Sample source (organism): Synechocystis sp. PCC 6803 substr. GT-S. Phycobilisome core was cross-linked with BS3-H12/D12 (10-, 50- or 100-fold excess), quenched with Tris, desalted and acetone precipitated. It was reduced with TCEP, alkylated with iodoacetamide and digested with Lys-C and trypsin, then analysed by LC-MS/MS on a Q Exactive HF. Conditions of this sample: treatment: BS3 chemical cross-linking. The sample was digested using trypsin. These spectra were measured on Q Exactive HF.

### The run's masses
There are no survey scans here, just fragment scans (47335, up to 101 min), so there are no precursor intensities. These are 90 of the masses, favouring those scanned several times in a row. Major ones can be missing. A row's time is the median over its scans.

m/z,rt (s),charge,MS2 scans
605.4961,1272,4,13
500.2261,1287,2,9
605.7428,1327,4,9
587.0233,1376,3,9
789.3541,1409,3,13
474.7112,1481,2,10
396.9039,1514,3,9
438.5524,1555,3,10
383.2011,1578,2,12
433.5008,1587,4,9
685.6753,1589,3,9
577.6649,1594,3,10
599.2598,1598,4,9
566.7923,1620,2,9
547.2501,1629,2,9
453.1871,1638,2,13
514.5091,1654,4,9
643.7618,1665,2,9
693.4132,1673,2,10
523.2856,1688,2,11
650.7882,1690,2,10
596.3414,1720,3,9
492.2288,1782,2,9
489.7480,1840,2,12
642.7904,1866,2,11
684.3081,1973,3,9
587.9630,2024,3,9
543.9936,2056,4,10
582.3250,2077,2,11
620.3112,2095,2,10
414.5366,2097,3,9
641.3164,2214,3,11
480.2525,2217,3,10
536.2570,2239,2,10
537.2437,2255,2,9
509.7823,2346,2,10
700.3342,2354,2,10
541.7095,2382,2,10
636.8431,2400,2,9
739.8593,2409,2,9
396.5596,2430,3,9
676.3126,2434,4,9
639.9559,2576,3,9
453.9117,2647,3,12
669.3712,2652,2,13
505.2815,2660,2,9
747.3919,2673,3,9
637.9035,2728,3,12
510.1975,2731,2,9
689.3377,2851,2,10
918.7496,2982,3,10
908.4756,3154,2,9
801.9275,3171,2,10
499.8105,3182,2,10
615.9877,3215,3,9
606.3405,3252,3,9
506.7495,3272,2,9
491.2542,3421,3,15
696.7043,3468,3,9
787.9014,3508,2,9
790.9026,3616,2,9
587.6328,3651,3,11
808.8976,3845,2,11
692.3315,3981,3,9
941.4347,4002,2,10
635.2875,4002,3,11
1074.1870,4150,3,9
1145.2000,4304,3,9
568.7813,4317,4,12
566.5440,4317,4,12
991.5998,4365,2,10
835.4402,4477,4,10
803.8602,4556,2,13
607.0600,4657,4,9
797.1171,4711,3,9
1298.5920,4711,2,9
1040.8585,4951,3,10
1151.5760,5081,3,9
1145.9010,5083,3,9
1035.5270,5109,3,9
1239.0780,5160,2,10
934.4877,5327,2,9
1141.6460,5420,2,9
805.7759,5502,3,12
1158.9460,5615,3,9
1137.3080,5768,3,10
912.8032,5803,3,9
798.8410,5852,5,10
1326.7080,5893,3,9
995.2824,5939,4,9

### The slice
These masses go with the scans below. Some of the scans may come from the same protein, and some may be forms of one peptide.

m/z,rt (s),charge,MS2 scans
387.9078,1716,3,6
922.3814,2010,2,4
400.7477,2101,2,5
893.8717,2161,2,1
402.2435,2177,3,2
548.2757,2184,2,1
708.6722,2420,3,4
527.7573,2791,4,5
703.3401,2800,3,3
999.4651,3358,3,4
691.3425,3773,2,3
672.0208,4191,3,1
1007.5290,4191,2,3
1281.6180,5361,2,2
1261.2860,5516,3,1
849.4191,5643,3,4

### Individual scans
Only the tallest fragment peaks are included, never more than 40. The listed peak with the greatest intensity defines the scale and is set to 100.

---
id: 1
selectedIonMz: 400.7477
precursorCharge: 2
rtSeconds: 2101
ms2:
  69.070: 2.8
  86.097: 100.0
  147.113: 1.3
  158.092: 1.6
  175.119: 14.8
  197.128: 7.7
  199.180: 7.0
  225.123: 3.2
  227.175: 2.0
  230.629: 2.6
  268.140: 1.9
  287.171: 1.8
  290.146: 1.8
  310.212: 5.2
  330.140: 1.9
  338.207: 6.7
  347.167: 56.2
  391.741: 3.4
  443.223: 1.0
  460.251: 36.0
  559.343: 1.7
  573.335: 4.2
Interpreted peaks: y_1 +K (147.113) | y_5 (559.343) | b_2-NH3 (225.123) | p-H2O 2+ (391.741) | internal-LI-CO (199.180) | internal-LI (227.175) | L/I immonium (86.097)
Sequence: QLGLIEK
ID confidence: 90%
From: Bacterial ferritin (bfrA, P24602)

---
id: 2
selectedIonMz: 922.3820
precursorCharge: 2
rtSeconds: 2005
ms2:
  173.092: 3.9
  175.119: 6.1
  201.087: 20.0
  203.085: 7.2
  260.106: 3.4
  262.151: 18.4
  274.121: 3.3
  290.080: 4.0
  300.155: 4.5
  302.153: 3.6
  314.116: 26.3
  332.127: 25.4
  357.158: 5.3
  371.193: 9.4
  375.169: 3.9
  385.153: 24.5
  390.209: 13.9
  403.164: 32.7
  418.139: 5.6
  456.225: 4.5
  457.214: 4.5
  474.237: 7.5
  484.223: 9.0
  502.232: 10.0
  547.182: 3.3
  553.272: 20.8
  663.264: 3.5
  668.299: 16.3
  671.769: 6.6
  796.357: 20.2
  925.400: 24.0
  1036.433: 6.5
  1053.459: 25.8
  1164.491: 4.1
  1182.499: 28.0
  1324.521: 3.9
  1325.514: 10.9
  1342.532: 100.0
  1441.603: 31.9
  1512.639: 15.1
Interpreted peaks: y_1 +R (175.119) | y_2 +S (262.151) | y_3 +Q (390.209) | y_4 +Y (553.272) | y_5 +D (668.299) | y_6 +Q (796.357) | y_7 +E (925.400) | y_8 +Q (1053.459) | y_9 +E (1182.499) | y_10 +C(cam) (1342.532) | y_10 2+ (671.769) | y_11 +V (1441.603) | y_12 +A (1512.639) | b_2 +EA (201.087) | b_3 +M (332.127) | b_4 +A (403.164) | b_5 +V (502.232) | y_8-NH3 (1036.433) | y_9-H2O (1164.491) | y_10-H2O (1324.521) | y_10-NH3 (1325.514) | b_3-H2O (314.116) | b_4-H2O (385.153) | b_5-H2O (484.223) | a_2 (173.092) | a_4 (375.169) | a_5 (474.237) | internal-AM (203.085) | internal-VC(cam) (260.106) | internal-AMA (274.121) | internal-C(cam)E (290.080) | internal-MAV (302.153) | internal-C(cam)EQ (418.139) | internal-C(cam)EQE (547.182)
Sequence: EAMAVC(cam)EQEQDYQSR
ID confidence: 99%
From: Bacterial ferritin (bfrA, P24602)

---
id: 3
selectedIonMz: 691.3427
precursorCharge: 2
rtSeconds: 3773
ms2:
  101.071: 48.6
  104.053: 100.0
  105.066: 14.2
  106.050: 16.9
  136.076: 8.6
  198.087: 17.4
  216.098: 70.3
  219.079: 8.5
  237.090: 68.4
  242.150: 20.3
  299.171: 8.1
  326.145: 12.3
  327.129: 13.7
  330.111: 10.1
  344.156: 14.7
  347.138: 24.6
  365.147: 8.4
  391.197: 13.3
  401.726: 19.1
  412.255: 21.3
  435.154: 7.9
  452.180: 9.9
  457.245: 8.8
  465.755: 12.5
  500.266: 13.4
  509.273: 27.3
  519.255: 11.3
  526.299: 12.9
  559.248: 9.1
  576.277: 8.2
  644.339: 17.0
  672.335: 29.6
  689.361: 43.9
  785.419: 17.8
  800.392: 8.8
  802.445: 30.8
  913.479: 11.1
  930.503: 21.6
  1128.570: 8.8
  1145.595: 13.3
Interpreted peaks: y_1 +S (106.050) | y_2 +M (237.090) | y_3 +Q (365.147) | y_4 +S (452.180) | b_4 (412.255) | b_5 +N (526.299) | b_6 +Y (689.361) | b_7 +L (802.445) | b_8 +Q (930.503) | b_10 +SQ (1145.595) | y_2-H2O (219.079) | y_3-H2O (347.138) | y_4-NH3 (435.154) | b_5-NH3 (509.273) | b_6-NH3 (672.335) | b_7-NH3 (785.419) | b_8-NH3 (913.479) | b_10-NH3 (1128.570) | internal-QS-H2O (198.087) | internal-QS (216.098) | internal-LQ (242.150) | internal-GLQ (299.171) | internal-QSQ-H2O (326.145) | internal-QSQ (344.156) | internal-NYL (391.197) | internal-LQNY (519.255) | Q immonium (101.071) | M immonium (104.053) | Y immonium (136.076)
Sequence: IGLQNYLQSQMS
ID confidence: 98%
From: Bacterial ferritin (bfrA, P24602)

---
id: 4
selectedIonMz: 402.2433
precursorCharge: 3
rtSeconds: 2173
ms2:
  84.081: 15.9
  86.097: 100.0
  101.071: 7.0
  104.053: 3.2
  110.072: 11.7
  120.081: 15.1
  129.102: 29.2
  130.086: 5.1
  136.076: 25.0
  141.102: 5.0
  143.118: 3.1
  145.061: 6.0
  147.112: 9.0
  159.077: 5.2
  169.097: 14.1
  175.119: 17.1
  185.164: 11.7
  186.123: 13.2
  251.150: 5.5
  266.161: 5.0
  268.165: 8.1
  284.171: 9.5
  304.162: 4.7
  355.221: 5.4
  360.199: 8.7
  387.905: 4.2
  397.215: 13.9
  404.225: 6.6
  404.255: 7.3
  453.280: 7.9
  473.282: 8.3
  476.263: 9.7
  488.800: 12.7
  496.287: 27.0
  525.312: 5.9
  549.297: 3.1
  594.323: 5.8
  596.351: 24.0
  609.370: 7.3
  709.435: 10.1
Interpreted peaks: y_1 +K (147.112) | y_2 +H (284.171) | y_4 +QL (525.312) | y_5 +A (596.351) | y_6 +L (709.435) | y_6 2+ (355.221) | y_9 2+ +PAV (488.800) | b_4 (397.215) | b_5 +V (496.287) | b_6 +L (609.370) | y_1-H2O (129.102) | y_1-NH3 (130.086) | y_2-H2O (266.161) | internal-PA-CO (141.102) | internal-PA (169.097) | internal-LH (251.150) | internal-PAV (268.165) | K-NH3 immonium (84.081) | L/I immonium (86.097) | Q immonium (101.071) | H immonium (110.072)
Sequence: (carb)-GKPAVLAQLHK
ID confidence: 85%
From: Bacterial ferritin (bfrA, P24602)

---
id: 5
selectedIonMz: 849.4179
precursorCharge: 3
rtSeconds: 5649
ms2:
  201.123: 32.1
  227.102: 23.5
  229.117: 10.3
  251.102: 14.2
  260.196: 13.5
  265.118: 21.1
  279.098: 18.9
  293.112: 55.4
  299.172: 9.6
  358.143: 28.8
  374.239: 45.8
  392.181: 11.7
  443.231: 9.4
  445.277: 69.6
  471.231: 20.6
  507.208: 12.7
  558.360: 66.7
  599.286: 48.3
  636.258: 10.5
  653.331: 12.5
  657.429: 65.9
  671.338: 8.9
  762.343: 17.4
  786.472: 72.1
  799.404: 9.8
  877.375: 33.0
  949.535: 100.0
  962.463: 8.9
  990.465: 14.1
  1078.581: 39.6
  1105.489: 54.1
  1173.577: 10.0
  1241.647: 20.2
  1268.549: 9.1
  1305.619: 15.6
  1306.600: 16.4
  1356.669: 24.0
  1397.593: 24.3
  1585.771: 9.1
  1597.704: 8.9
Interpreted peaks: y_2 +LK (260.196) | y_3 +N (374.239) | y_4 +A (445.277) | y_5 +I (558.360) | y_6 +V (657.429) | y_7 +E (786.472) | y_8 +Y (949.535) | y_9 +E (1078.581) | y_10 +Y (1241.647) | y_11 +D (1356.669) | y_19 2+ (1173.577) | b_2 +TV (201.123) | b_6 (671.338) | b_7 +Q (799.404) | b_8 +Y (962.463) | b_13 (1597.704) | b_6-H2O (653.331) | internal-PE (227.102) | internal-DL (229.117) | internal-YD-CO (251.102) | internal-YE-CO (265.118) | internal-YD (279.098) | internal-YE (293.112) | internal-IAN (299.172) | internal-PEM (358.143) | internal-YDL (392.181) | internal-PEML (471.231) | internal-YDLD (507.208) | internal-PEMLQ (599.286) | internal-PEMLQY (762.343)
Sequence: TVPEMLQYDLDYEYEVIANLK
ID confidence: 99%
From: Bacterial ferritin (bfrA, P24602)

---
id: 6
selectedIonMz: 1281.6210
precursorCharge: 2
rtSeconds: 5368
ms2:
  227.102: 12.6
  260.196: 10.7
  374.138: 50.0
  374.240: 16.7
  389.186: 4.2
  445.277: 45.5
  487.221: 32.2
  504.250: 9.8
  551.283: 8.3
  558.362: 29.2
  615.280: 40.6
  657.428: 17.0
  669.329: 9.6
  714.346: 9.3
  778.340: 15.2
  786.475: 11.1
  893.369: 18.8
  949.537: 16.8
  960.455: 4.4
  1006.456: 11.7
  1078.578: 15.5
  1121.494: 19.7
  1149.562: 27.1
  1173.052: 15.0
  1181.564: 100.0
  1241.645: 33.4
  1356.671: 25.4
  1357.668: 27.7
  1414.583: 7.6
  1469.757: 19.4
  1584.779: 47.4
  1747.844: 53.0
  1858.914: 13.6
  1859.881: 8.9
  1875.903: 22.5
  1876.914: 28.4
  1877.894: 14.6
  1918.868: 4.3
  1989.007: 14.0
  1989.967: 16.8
Against scan 5, the neutral mass is about 16.00 Da heavier. Shared peaks include scan 5's y_4, y_5, y_6, y_7, y_8, y_9, y_10 and y_11. Moved by the same mass, divided by the ion's charge: that scan's y_19 2+ to 1181.564.
Interpreted peaks: y_2 +LK (260.196) | y_3 +N (374.240) | y_4 +A (445.277) | y_5 +I (558.362) | y_6 +V (657.428) | y_7 +E (786.475) | y_8 +Y (949.537) | y_9 +E (1078.578) | y_10 +Y (1241.645) | y_11 +D (1356.671) | y_12 +L (1469.757) | y_13 +D (1584.779) | y_14 +Y (1747.844) | y_15 +Q (1875.903) | y_16 +L (1989.007) | y_19 2+ +PEM(ox) (1181.564) | y_19-CH4SO 2+ (1149.562) | y_19-NH3 2+ (1173.052) | b_6-H2O (669.329) | b_8-H2O (960.455) | internal-PE (227.102) | internal-PEM(ox) (374.138) | internal-M(ox)LQ (389.186) | internal-PEM(ox)L (487.221) | internal-PEM(ox)LQ (615.280) | internal-PEM(ox)LQY (778.340) | y_11 isotope (1357.668) | y_15 isotope (1876.914)
Sequence: TVPEM(ox)LQYDLDYEYEVIANLK
ID confidence: 99%
From: Bacterial ferritin (bfrA, P24602)

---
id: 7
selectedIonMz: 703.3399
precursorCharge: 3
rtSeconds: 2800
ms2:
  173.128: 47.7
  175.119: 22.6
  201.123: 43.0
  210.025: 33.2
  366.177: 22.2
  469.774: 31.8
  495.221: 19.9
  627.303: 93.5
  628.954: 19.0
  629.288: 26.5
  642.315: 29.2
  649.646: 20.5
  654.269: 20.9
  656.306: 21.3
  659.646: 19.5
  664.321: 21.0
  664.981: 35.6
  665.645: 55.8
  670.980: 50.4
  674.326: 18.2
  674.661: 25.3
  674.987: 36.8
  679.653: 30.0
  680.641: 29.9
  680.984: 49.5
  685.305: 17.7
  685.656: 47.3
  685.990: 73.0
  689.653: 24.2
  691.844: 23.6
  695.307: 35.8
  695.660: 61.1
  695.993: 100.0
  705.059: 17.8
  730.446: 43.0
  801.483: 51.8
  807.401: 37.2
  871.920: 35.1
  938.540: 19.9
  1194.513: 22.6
Interpreted peaks: y_1 +R (175.119) | y_6 (730.446) | y_7 +A (801.483) | y_8 +H (938.540) | y_8 2+ (469.774) | y_14 2+ (807.401) | y_15 2+ +E (871.920) | y_16 3+ +H (627.303) | y_17 3+ +D (665.645) | b_3 +IDH (366.177) | b_4 +E (495.221) | b_11 2+ (654.269) | a_2 (201.123)
Sequence: IDHEMQDETAHASLLIER
ID confidence: 90%
From: Bacterial ferritin (bfrA, P24602)

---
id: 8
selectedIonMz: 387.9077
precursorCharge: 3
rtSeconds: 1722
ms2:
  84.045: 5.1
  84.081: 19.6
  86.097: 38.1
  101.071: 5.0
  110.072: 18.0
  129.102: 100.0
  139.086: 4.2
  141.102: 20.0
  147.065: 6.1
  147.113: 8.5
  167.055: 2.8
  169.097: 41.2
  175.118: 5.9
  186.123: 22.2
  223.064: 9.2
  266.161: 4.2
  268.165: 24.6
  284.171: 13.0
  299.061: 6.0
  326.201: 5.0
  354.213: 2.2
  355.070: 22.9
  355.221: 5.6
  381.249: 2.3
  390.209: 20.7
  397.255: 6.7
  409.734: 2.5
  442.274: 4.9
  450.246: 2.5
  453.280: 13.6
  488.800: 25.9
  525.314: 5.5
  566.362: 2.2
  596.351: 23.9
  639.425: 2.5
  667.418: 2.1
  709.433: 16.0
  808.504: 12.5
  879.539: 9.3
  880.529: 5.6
Compared with scan 4, this peptide measures about 43.01 Da lighter. Recurring here: that scan's y_1, y_2, y_4, y_5, y_6, y_6 2+ and y_9 2+. Shifted by that mass: scan 4's b_4 to 354.213, b_5 to 453.280, b_6 to 566.362.
Interpreted peaks: y_1 +K (147.113) | y_2 +H (284.171) | y_3 +L (397.255) | y_4 +Q (525.314) | y_5 +A (596.351) | y_6 +L (709.433) | y_6 2+ (355.221) | y_7 +V (808.504) | y_8 +A (879.539) | y_9 2+ +P (488.800) | y_9 3+ (326.201) | b_2 +GK (186.123) | b_4 +PA (354.213) | b_5 +V (453.280) | b_6 +L (566.362) | y_1-H2O (129.102) | y_2-H2O (266.161) | b_2-NH3 (169.097) | internal-PAV (268.165) | internal-PAVL (381.249) | internal-AQLH (450.246) | Q-NH3 immonium (84.045) | K-NH3 immonium (84.081) | L/I immonium (86.097) | Q immonium (101.071) | H immonium (110.072)
Sequence: GKPAVLAQLHK
ID confidence: 99%
From: Bacterial ferritin (bfrA, P24602)

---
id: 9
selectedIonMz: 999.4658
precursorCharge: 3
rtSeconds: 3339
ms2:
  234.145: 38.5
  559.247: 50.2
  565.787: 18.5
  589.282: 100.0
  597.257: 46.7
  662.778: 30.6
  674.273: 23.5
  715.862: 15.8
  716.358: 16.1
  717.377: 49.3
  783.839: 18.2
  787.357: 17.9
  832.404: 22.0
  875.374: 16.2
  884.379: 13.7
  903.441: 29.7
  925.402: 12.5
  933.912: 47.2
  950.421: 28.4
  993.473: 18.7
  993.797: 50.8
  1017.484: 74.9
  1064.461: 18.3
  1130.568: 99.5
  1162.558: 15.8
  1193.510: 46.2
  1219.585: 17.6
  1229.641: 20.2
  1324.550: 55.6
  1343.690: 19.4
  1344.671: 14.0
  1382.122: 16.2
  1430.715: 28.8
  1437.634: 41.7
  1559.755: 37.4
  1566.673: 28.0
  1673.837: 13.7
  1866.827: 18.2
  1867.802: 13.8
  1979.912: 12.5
Interpreted peaks: none made
Sequence: unassigned
Some peaks fit a peptide that may have been co-isolated: TREGNDLYNEMIESNVINADKPEESK, 3+, precursor 999.14. Ions: y_2 (234.145) | y_5 (589.282) | y_6 (717.377) | y_7 (832.404) | y_8 (903.441) | y_9 (1017.484) | y_10 (1130.568) | y_11 (1229.641) | y_13 (1430.715) | y_14 (1559.755)

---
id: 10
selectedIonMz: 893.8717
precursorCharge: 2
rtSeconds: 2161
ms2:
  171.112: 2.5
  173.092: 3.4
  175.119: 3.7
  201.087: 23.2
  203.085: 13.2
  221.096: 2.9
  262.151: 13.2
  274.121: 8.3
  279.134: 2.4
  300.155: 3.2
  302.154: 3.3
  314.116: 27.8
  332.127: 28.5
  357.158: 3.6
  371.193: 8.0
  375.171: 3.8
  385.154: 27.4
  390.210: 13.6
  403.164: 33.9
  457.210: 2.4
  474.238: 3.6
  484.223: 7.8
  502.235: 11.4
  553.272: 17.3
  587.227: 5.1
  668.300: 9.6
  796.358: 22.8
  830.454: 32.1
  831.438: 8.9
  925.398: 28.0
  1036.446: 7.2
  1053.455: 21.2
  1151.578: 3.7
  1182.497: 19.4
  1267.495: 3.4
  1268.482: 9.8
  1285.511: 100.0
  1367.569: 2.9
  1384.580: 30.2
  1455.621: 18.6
Against scan 2, this peptide measures about 57.02 Da lighter. Recurring here: scan 2's y_2, y_3, y_4, y_5, y_6, y_7, y_8 and y_9. Moved by the same mass: that scan's y_10 to 1285.511, y_11 to 1384.580, y_12 to 1455.621.
Interpreted peaks: y_1 +R (175.119) | y_2 +S (262.151) | y_3 +Q (390.210) | y_4 +Y (553.272) | y_5 +D (668.300) | y_6 +Q (796.358) | y_7 +E (925.398) | y_8 +Q (1053.455) | y_9 +E (1182.497) | y_10 +C (1285.511) | y_11 +V (1384.580) | y_12 +A (1455.621) | b_2 +EA (201.087) | b_3 +M (332.127) | b_4 +A (403.164) | b_5 +V (502.235) | y_10-H2O (1267.495) | y_10-NH3 (1268.482) | b_3-H2O (314.116) | b_4-H2O (385.154) | b_5-H2O (484.223) | b_6-H2O (587.227) | a_2 (173.092) | a_4 (375.171) | a_5 (474.238) | internal-AV (171.112) | internal-AM (203.085) | internal-AMA (274.121) | internal-MAV (302.154)
Sequence: EAMAVCEQEQDYQSR
ID confidence: 99%
From: Bacterial ferritin (bfrA, P24602)

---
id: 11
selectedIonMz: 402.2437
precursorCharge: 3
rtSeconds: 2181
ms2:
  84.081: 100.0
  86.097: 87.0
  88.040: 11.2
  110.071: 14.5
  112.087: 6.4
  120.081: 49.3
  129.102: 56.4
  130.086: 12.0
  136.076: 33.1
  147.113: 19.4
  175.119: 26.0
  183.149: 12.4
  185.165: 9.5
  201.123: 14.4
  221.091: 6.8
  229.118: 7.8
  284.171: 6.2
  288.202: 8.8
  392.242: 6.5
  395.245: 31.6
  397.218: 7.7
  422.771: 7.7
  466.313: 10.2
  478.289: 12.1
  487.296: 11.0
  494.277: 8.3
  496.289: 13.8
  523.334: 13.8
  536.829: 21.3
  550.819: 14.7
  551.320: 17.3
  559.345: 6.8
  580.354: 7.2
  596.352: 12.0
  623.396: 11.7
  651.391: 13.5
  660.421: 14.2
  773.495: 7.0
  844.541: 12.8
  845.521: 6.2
Same precursor as scan 4 and at about the same time. The peaks in common include scan 4's b_4, b_5, y_1, y_2 and y_5.
Interpreted peaks: y_1 +K (147.113) | y_2 +H (284.171) | y_5 +AQL (596.352) | b_4 (397.218) | b_5 +V (496.289) | y_1-H2O (129.102) | y_1-NH3 (130.086) | K-NH3 immonium (84.081) | L/I immonium (86.097) | H immonium (110.071)
Sequence: (carb)-GKPAVLAQLHK
ID confidence: 55%
From: Bacterial ferritin (bfrA, P24602), if the peptide is right

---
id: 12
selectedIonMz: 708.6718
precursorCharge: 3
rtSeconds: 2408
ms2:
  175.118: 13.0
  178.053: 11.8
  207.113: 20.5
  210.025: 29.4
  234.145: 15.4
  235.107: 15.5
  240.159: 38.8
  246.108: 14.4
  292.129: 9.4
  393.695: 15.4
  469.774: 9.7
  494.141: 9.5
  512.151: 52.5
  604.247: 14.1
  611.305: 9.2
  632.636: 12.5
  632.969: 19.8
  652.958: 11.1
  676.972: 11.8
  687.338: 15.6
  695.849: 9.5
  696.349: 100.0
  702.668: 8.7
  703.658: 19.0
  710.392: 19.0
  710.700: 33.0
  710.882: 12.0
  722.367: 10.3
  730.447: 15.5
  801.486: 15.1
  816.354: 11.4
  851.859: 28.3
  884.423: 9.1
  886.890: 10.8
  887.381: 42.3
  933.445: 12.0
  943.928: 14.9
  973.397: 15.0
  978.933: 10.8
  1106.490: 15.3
Compared with scan 7, this peptide measures about 16.00 Da heavier. Shared peaks include that scan's y_1, y_6, y_7 and y_8 2+. Moved by the same mass, divided by the ion's charge: that scan's y_16 3+ to 632.636.
Interpreted peaks: y_1 +R (175.118) | y_6 (730.447) | y_7 +A (801.486) | y_8 2+ +H (469.774) | y_16 3+ (632.636) | p-CH4SO 3+ (687.338) | p-H2O 3+ (702.668) | y_16 3+ isotope (632.969)
Sequence: IDHEM(ox)QDETAHASLLIER
ID confidence: 60%
From: Bacterial ferritin (bfrA, P24602), if the peptide is right

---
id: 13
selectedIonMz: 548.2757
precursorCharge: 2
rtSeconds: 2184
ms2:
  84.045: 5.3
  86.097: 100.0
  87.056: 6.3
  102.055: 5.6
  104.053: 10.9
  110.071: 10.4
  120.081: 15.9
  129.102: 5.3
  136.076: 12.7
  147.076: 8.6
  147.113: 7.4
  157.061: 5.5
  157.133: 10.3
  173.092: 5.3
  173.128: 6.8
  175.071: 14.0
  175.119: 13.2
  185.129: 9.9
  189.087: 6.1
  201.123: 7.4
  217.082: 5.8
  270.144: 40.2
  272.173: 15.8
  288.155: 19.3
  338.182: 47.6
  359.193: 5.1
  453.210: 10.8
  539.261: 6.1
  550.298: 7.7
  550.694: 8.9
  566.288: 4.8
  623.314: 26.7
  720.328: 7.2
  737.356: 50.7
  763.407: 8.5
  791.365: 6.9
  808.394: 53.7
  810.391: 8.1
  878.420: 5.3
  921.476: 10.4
Interpreted peaks: y_1 +R (175.119) | y_2 +Y (338.182) | y_3 +D (453.210) | y_4 +I (566.288) | y_5 +G (623.314) | y_6 +N (737.356) | y_7 +A (808.394) | y_8 +L (921.476) | b_2 +SS (175.071) | b_3 +L (288.155) | b_4 +A (359.193) | y_6-NH3 (720.328) | y_7-NH3 (791.365) | b_2-H2O (157.061) | b_3-H2O (270.144) | a_2 (147.076) | internal-LA-CO (157.133) | internal-SL-CO (173.128) | internal-LA (185.129) | internal-SL (201.123) | L/I immonium (86.097) | N immonium (87.056) | Y immonium (136.076)
Sequence: SSLANGIDYR
ID confidence: 99%
From: Sll0236 protein (sll0236, P73902)

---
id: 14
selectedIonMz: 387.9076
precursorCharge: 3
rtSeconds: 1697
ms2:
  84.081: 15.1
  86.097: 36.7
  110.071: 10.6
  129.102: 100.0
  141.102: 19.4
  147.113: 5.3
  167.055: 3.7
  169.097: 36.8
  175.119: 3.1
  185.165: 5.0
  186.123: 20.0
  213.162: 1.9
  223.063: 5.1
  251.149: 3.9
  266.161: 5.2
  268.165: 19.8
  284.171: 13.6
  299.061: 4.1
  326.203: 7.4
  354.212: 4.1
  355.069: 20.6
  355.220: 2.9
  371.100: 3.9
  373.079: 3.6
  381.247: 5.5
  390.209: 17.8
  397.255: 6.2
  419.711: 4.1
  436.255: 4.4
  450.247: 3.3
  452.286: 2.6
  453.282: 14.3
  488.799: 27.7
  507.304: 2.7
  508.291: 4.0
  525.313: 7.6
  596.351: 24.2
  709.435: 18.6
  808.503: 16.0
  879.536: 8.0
Same precursor as scan 8 and at about the same time. The peaks in common include scan 8's y_4, y_5, y_6, y_6 2+, y_7, y_8, y_9 2+ and y_9 3+.
Interpreted peaks: y_1 +K (147.113) | y_2 +H (284.171) | y_3 +L (397.255) | y_4 +Q (525.313) | y_5 +A (596.351) | y_6 +L (709.435) | y_6 2+ (355.220) | y_7 +V (808.503) | y_8 +A (879.536) | y_9 2+ +P (488.799) | y_9 3+ (326.203) | b_2 +GK (186.123) | b_4 +PA (354.212) | b_5 +V (453.282) | y_1-H2O (129.102) | y_2-H2O (266.161) | y_4-H2O (507.304) | y_4-NH3 (508.291) | b_2-NH3 (169.097) | b_5-NH3 (436.255) | internal-LH (251.149) | internal-PAV (268.165) | internal-PAVL (381.247) | internal-AQLH (450.247) | internal-PAVLA (452.286) | K-NH3 immonium (84.081) | L/I immonium (86.097) | H immonium (110.071)
Sequence: GKPAVLAQLHK
ID confidence: 99%
From: Bacterial ferritin (bfrA, P24602)

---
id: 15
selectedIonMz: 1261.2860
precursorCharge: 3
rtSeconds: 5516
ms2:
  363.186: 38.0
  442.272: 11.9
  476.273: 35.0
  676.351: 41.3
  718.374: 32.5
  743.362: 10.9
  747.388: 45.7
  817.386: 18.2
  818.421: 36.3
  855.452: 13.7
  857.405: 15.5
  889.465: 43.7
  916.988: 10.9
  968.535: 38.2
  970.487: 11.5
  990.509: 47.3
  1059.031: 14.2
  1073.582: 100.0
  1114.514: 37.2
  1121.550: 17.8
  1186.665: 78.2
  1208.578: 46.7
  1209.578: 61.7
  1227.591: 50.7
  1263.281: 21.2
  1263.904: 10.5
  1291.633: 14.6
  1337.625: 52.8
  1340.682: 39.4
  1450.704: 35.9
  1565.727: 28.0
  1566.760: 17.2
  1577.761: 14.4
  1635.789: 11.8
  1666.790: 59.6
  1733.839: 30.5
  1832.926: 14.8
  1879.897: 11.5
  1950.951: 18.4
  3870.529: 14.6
Interpreted peaks: y_3 +TDK (363.186) | y_4 +I (476.273) | y_6 +AE (676.351) | y_7 +A (747.388) | y_8 +A (818.421) | y_9 +A (889.465) | y_10 +T (990.509) | y_11 +M (1121.550) | y_12 +S (1208.578) | y_13 +E (1337.625) | y_14 +L (1450.704) | y_15 +D (1565.727) | y_16 +T (1666.790) | y_18 +NV (1879.897) | y_19 +A (1950.951) | b_7 (718.374) | y_12 isotope (1209.578)
Sequence: VAFTDLATDGGNTEALGVVANVTDLESMTAAAAEITDK
ID confidence: 90%
From: Acetoacetyl-CoA reductase (phaB, P73826)

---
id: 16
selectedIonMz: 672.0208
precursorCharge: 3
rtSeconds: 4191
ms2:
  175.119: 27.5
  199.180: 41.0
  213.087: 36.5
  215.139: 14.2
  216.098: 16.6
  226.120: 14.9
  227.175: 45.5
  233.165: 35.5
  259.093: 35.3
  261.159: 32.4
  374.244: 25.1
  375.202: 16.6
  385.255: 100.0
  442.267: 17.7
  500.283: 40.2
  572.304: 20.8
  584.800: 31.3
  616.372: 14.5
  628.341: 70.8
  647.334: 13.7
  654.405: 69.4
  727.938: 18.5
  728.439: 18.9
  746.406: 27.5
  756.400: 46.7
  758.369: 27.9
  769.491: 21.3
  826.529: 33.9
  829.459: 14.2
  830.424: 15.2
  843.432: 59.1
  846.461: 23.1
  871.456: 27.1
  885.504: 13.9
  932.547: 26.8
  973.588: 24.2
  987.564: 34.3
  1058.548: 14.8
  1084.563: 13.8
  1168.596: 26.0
Interpreted peaks: y_1 +R (175.119) | y_3 +PI (385.255) | y_4 +D (500.283) | y_5 +Q (628.341) | y_6 +Q (756.400) | y_7 +S (843.432) | y_10 +PDL (1168.596) | y_10 2+ (584.800) | b_2 +IL (227.175) | b_3 +F (374.244) | b_5 +LE (616.372) | b_7 +ET (846.461) | b_9 +PD (1058.548) | a_2 (199.180) | internal-PD (213.087) | internal-SQ (216.098) | internal-LF-CO (233.165) | internal-EE (259.093) | internal-LF (261.159)
Sequence: ILFLEETPDLSQQDPIR
ID confidence: 99%
From: Bacterial ferritin (bfrA, P24602)

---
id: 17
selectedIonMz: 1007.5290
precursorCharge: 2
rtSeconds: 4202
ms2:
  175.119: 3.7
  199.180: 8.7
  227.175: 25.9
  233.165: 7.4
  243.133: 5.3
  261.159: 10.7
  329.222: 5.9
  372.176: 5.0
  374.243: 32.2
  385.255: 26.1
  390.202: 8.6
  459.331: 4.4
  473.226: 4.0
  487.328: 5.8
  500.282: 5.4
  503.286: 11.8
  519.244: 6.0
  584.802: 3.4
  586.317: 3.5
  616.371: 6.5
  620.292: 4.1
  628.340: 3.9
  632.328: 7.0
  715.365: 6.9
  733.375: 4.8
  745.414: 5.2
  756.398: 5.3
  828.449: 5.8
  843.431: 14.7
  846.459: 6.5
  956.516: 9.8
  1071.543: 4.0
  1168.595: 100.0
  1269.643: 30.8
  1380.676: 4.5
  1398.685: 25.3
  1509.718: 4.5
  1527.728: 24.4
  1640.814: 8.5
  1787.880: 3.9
The same neutral mass as scan 16, in a different charge state and at about the same time. The peaks in common include scan 16's y_1, y_3, y_4, y_5, y_6, y_7, y_10 and y_10 2+.
Interpreted peaks: y_1 +R (175.119) | y_3 +PI (385.255) | y_4 +D (500.282) | y_5 +Q (628.340) | y_6 +Q (756.398) | y_7 +S (843.431) | y_8 +L (956.516) | y_9 +D (1071.543) | y_10 +P (1168.595) | y_10 2+ (584.802) | y_11 +T (1269.643) | y_12 +E (1398.685) | y_13 +E (1527.728) | y_14 +L (1640.814) | y_15 +F (1787.880) | b_2 +IL (227.175) | b_3 +F (374.243) | b_4 +L (487.328) | b_5 +E (616.371) | b_6 +E (745.414) | b_7 +T (846.459) | y_12-H2O (1380.676) | y_13-H2O (1509.718) | b_7-H2O (828.449) | a_2 (199.180) | a_4 (459.331) | internal-LF-CO (233.165) | internal-LE (243.133) | internal-LF (261.159) | internal-LEE (372.176) | internal-FLE (390.202) | internal-LEET (473.226) | internal-LFLE (503.286) | internal-FLEE (519.244)
Sequence: ILFLEETPDLSQQDPIR
ID confidence: 99%
From: Bacterial ferritin (bfrA, P24602)

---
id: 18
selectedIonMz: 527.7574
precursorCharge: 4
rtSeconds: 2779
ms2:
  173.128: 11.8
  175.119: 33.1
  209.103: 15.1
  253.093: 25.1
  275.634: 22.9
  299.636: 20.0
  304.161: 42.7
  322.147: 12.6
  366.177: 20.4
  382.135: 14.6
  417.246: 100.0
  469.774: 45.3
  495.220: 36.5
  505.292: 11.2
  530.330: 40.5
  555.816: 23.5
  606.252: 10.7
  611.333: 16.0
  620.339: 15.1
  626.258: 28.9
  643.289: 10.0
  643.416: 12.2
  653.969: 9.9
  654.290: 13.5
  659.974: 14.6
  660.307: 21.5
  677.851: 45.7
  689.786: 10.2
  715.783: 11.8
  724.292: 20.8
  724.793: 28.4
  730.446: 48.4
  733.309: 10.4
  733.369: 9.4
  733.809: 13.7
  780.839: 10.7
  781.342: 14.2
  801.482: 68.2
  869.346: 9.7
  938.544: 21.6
The same neutral mass as scan 7, at another charge and at about the same time. The peaks in common include that scan's b_3, b_4, y_1, y_6, y_7, y_8 and y_8 2+.
Interpreted peaks: y_1 +R (175.119) | y_2 +E (304.161) | y_3 +I (417.246) | y_4 +L (530.330) | y_5 +L (643.416) | y_6 +S (730.446) | y_7 +A (801.482) | y_8 +H (938.544) | y_8 2+ (469.774) | y_9 2+ +A (505.292) | y_10 2+ +T (555.816) | y_11 2+ +E (620.339) | y_12 2+ +D (677.851) | b_3 +IDH (366.177) | b_4 +E (495.220) | b_5 +M (626.258) | b_7 +QD (869.346) | b_12 2+ (689.786) | b_13 2+ +S (733.309) | y_11-H2O 2+ (611.333) | y_13-NH3 2+ (733.369) | b_13-H2O 2+ (724.292) | b_13-NH3 2+ (724.793) | b_14-H2O 2+ (780.839) | internal-AH (209.103) | internal-DH (253.093) | internal-DHE (382.135) | b_13 2+ isotope (733.809) | b_14-H2O 2+ isotope (781.342)
Sequence: IDHEMQDETAHASLLIER
ID confidence: 99%
From: Bacterial ferritin (bfrA, P24602)

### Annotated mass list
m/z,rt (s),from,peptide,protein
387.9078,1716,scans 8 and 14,GKPAVLAQLHK,bfrA
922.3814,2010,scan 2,EAMAVC(cam)EQEQDYQSR,bfrA
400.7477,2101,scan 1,QLGLIEK,bfrA
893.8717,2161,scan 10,EAMAVCEQEQDYQSR,bfrA
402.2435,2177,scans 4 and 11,(carb)-GKPAVLAQLHK,bfrA
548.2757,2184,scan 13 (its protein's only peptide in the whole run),SSLANGIDYR,Sll0236 protein (P73902) (rests on one peptide)
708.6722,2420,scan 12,IDHEM(ox)QDETAHASLLIER (uncertain),"bfrA, if the peptide is right"
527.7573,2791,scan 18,IDHEMQDETAHASLLIER,bfrA
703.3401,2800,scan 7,IDHEMQDETAHASLLIER,bfrA
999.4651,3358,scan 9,unassigned,-
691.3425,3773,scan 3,IGLQNYLQSQMS,bfrA
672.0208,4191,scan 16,ILFLEETPDLSQQDPIR,bfrA
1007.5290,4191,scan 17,ILFLEETPDLSQQDPIR,bfrA
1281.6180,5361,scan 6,TVPEM(ox)LQYDLDYEYEVIANLK,bfrA
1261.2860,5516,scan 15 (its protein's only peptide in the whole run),VAFTDLATDGGNTEALGVVANVTDLESMTAAAAEITDK,phaB (rests on one peptide)
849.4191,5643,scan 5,TVPEMLQYDLDYEYEVIANLK,bfrA

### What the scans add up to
- Scans 1, 2, 3, 4, 5, 6, 7, 8, 10, 14, 16, 17 and 18: 7 peptides of Bacterial ferritin (bfrA, P24602). These scans cover residues 3-13, 44-78, 82-117 and 138-156 of its 156 residues. Scans 11 and 12 may belong here too.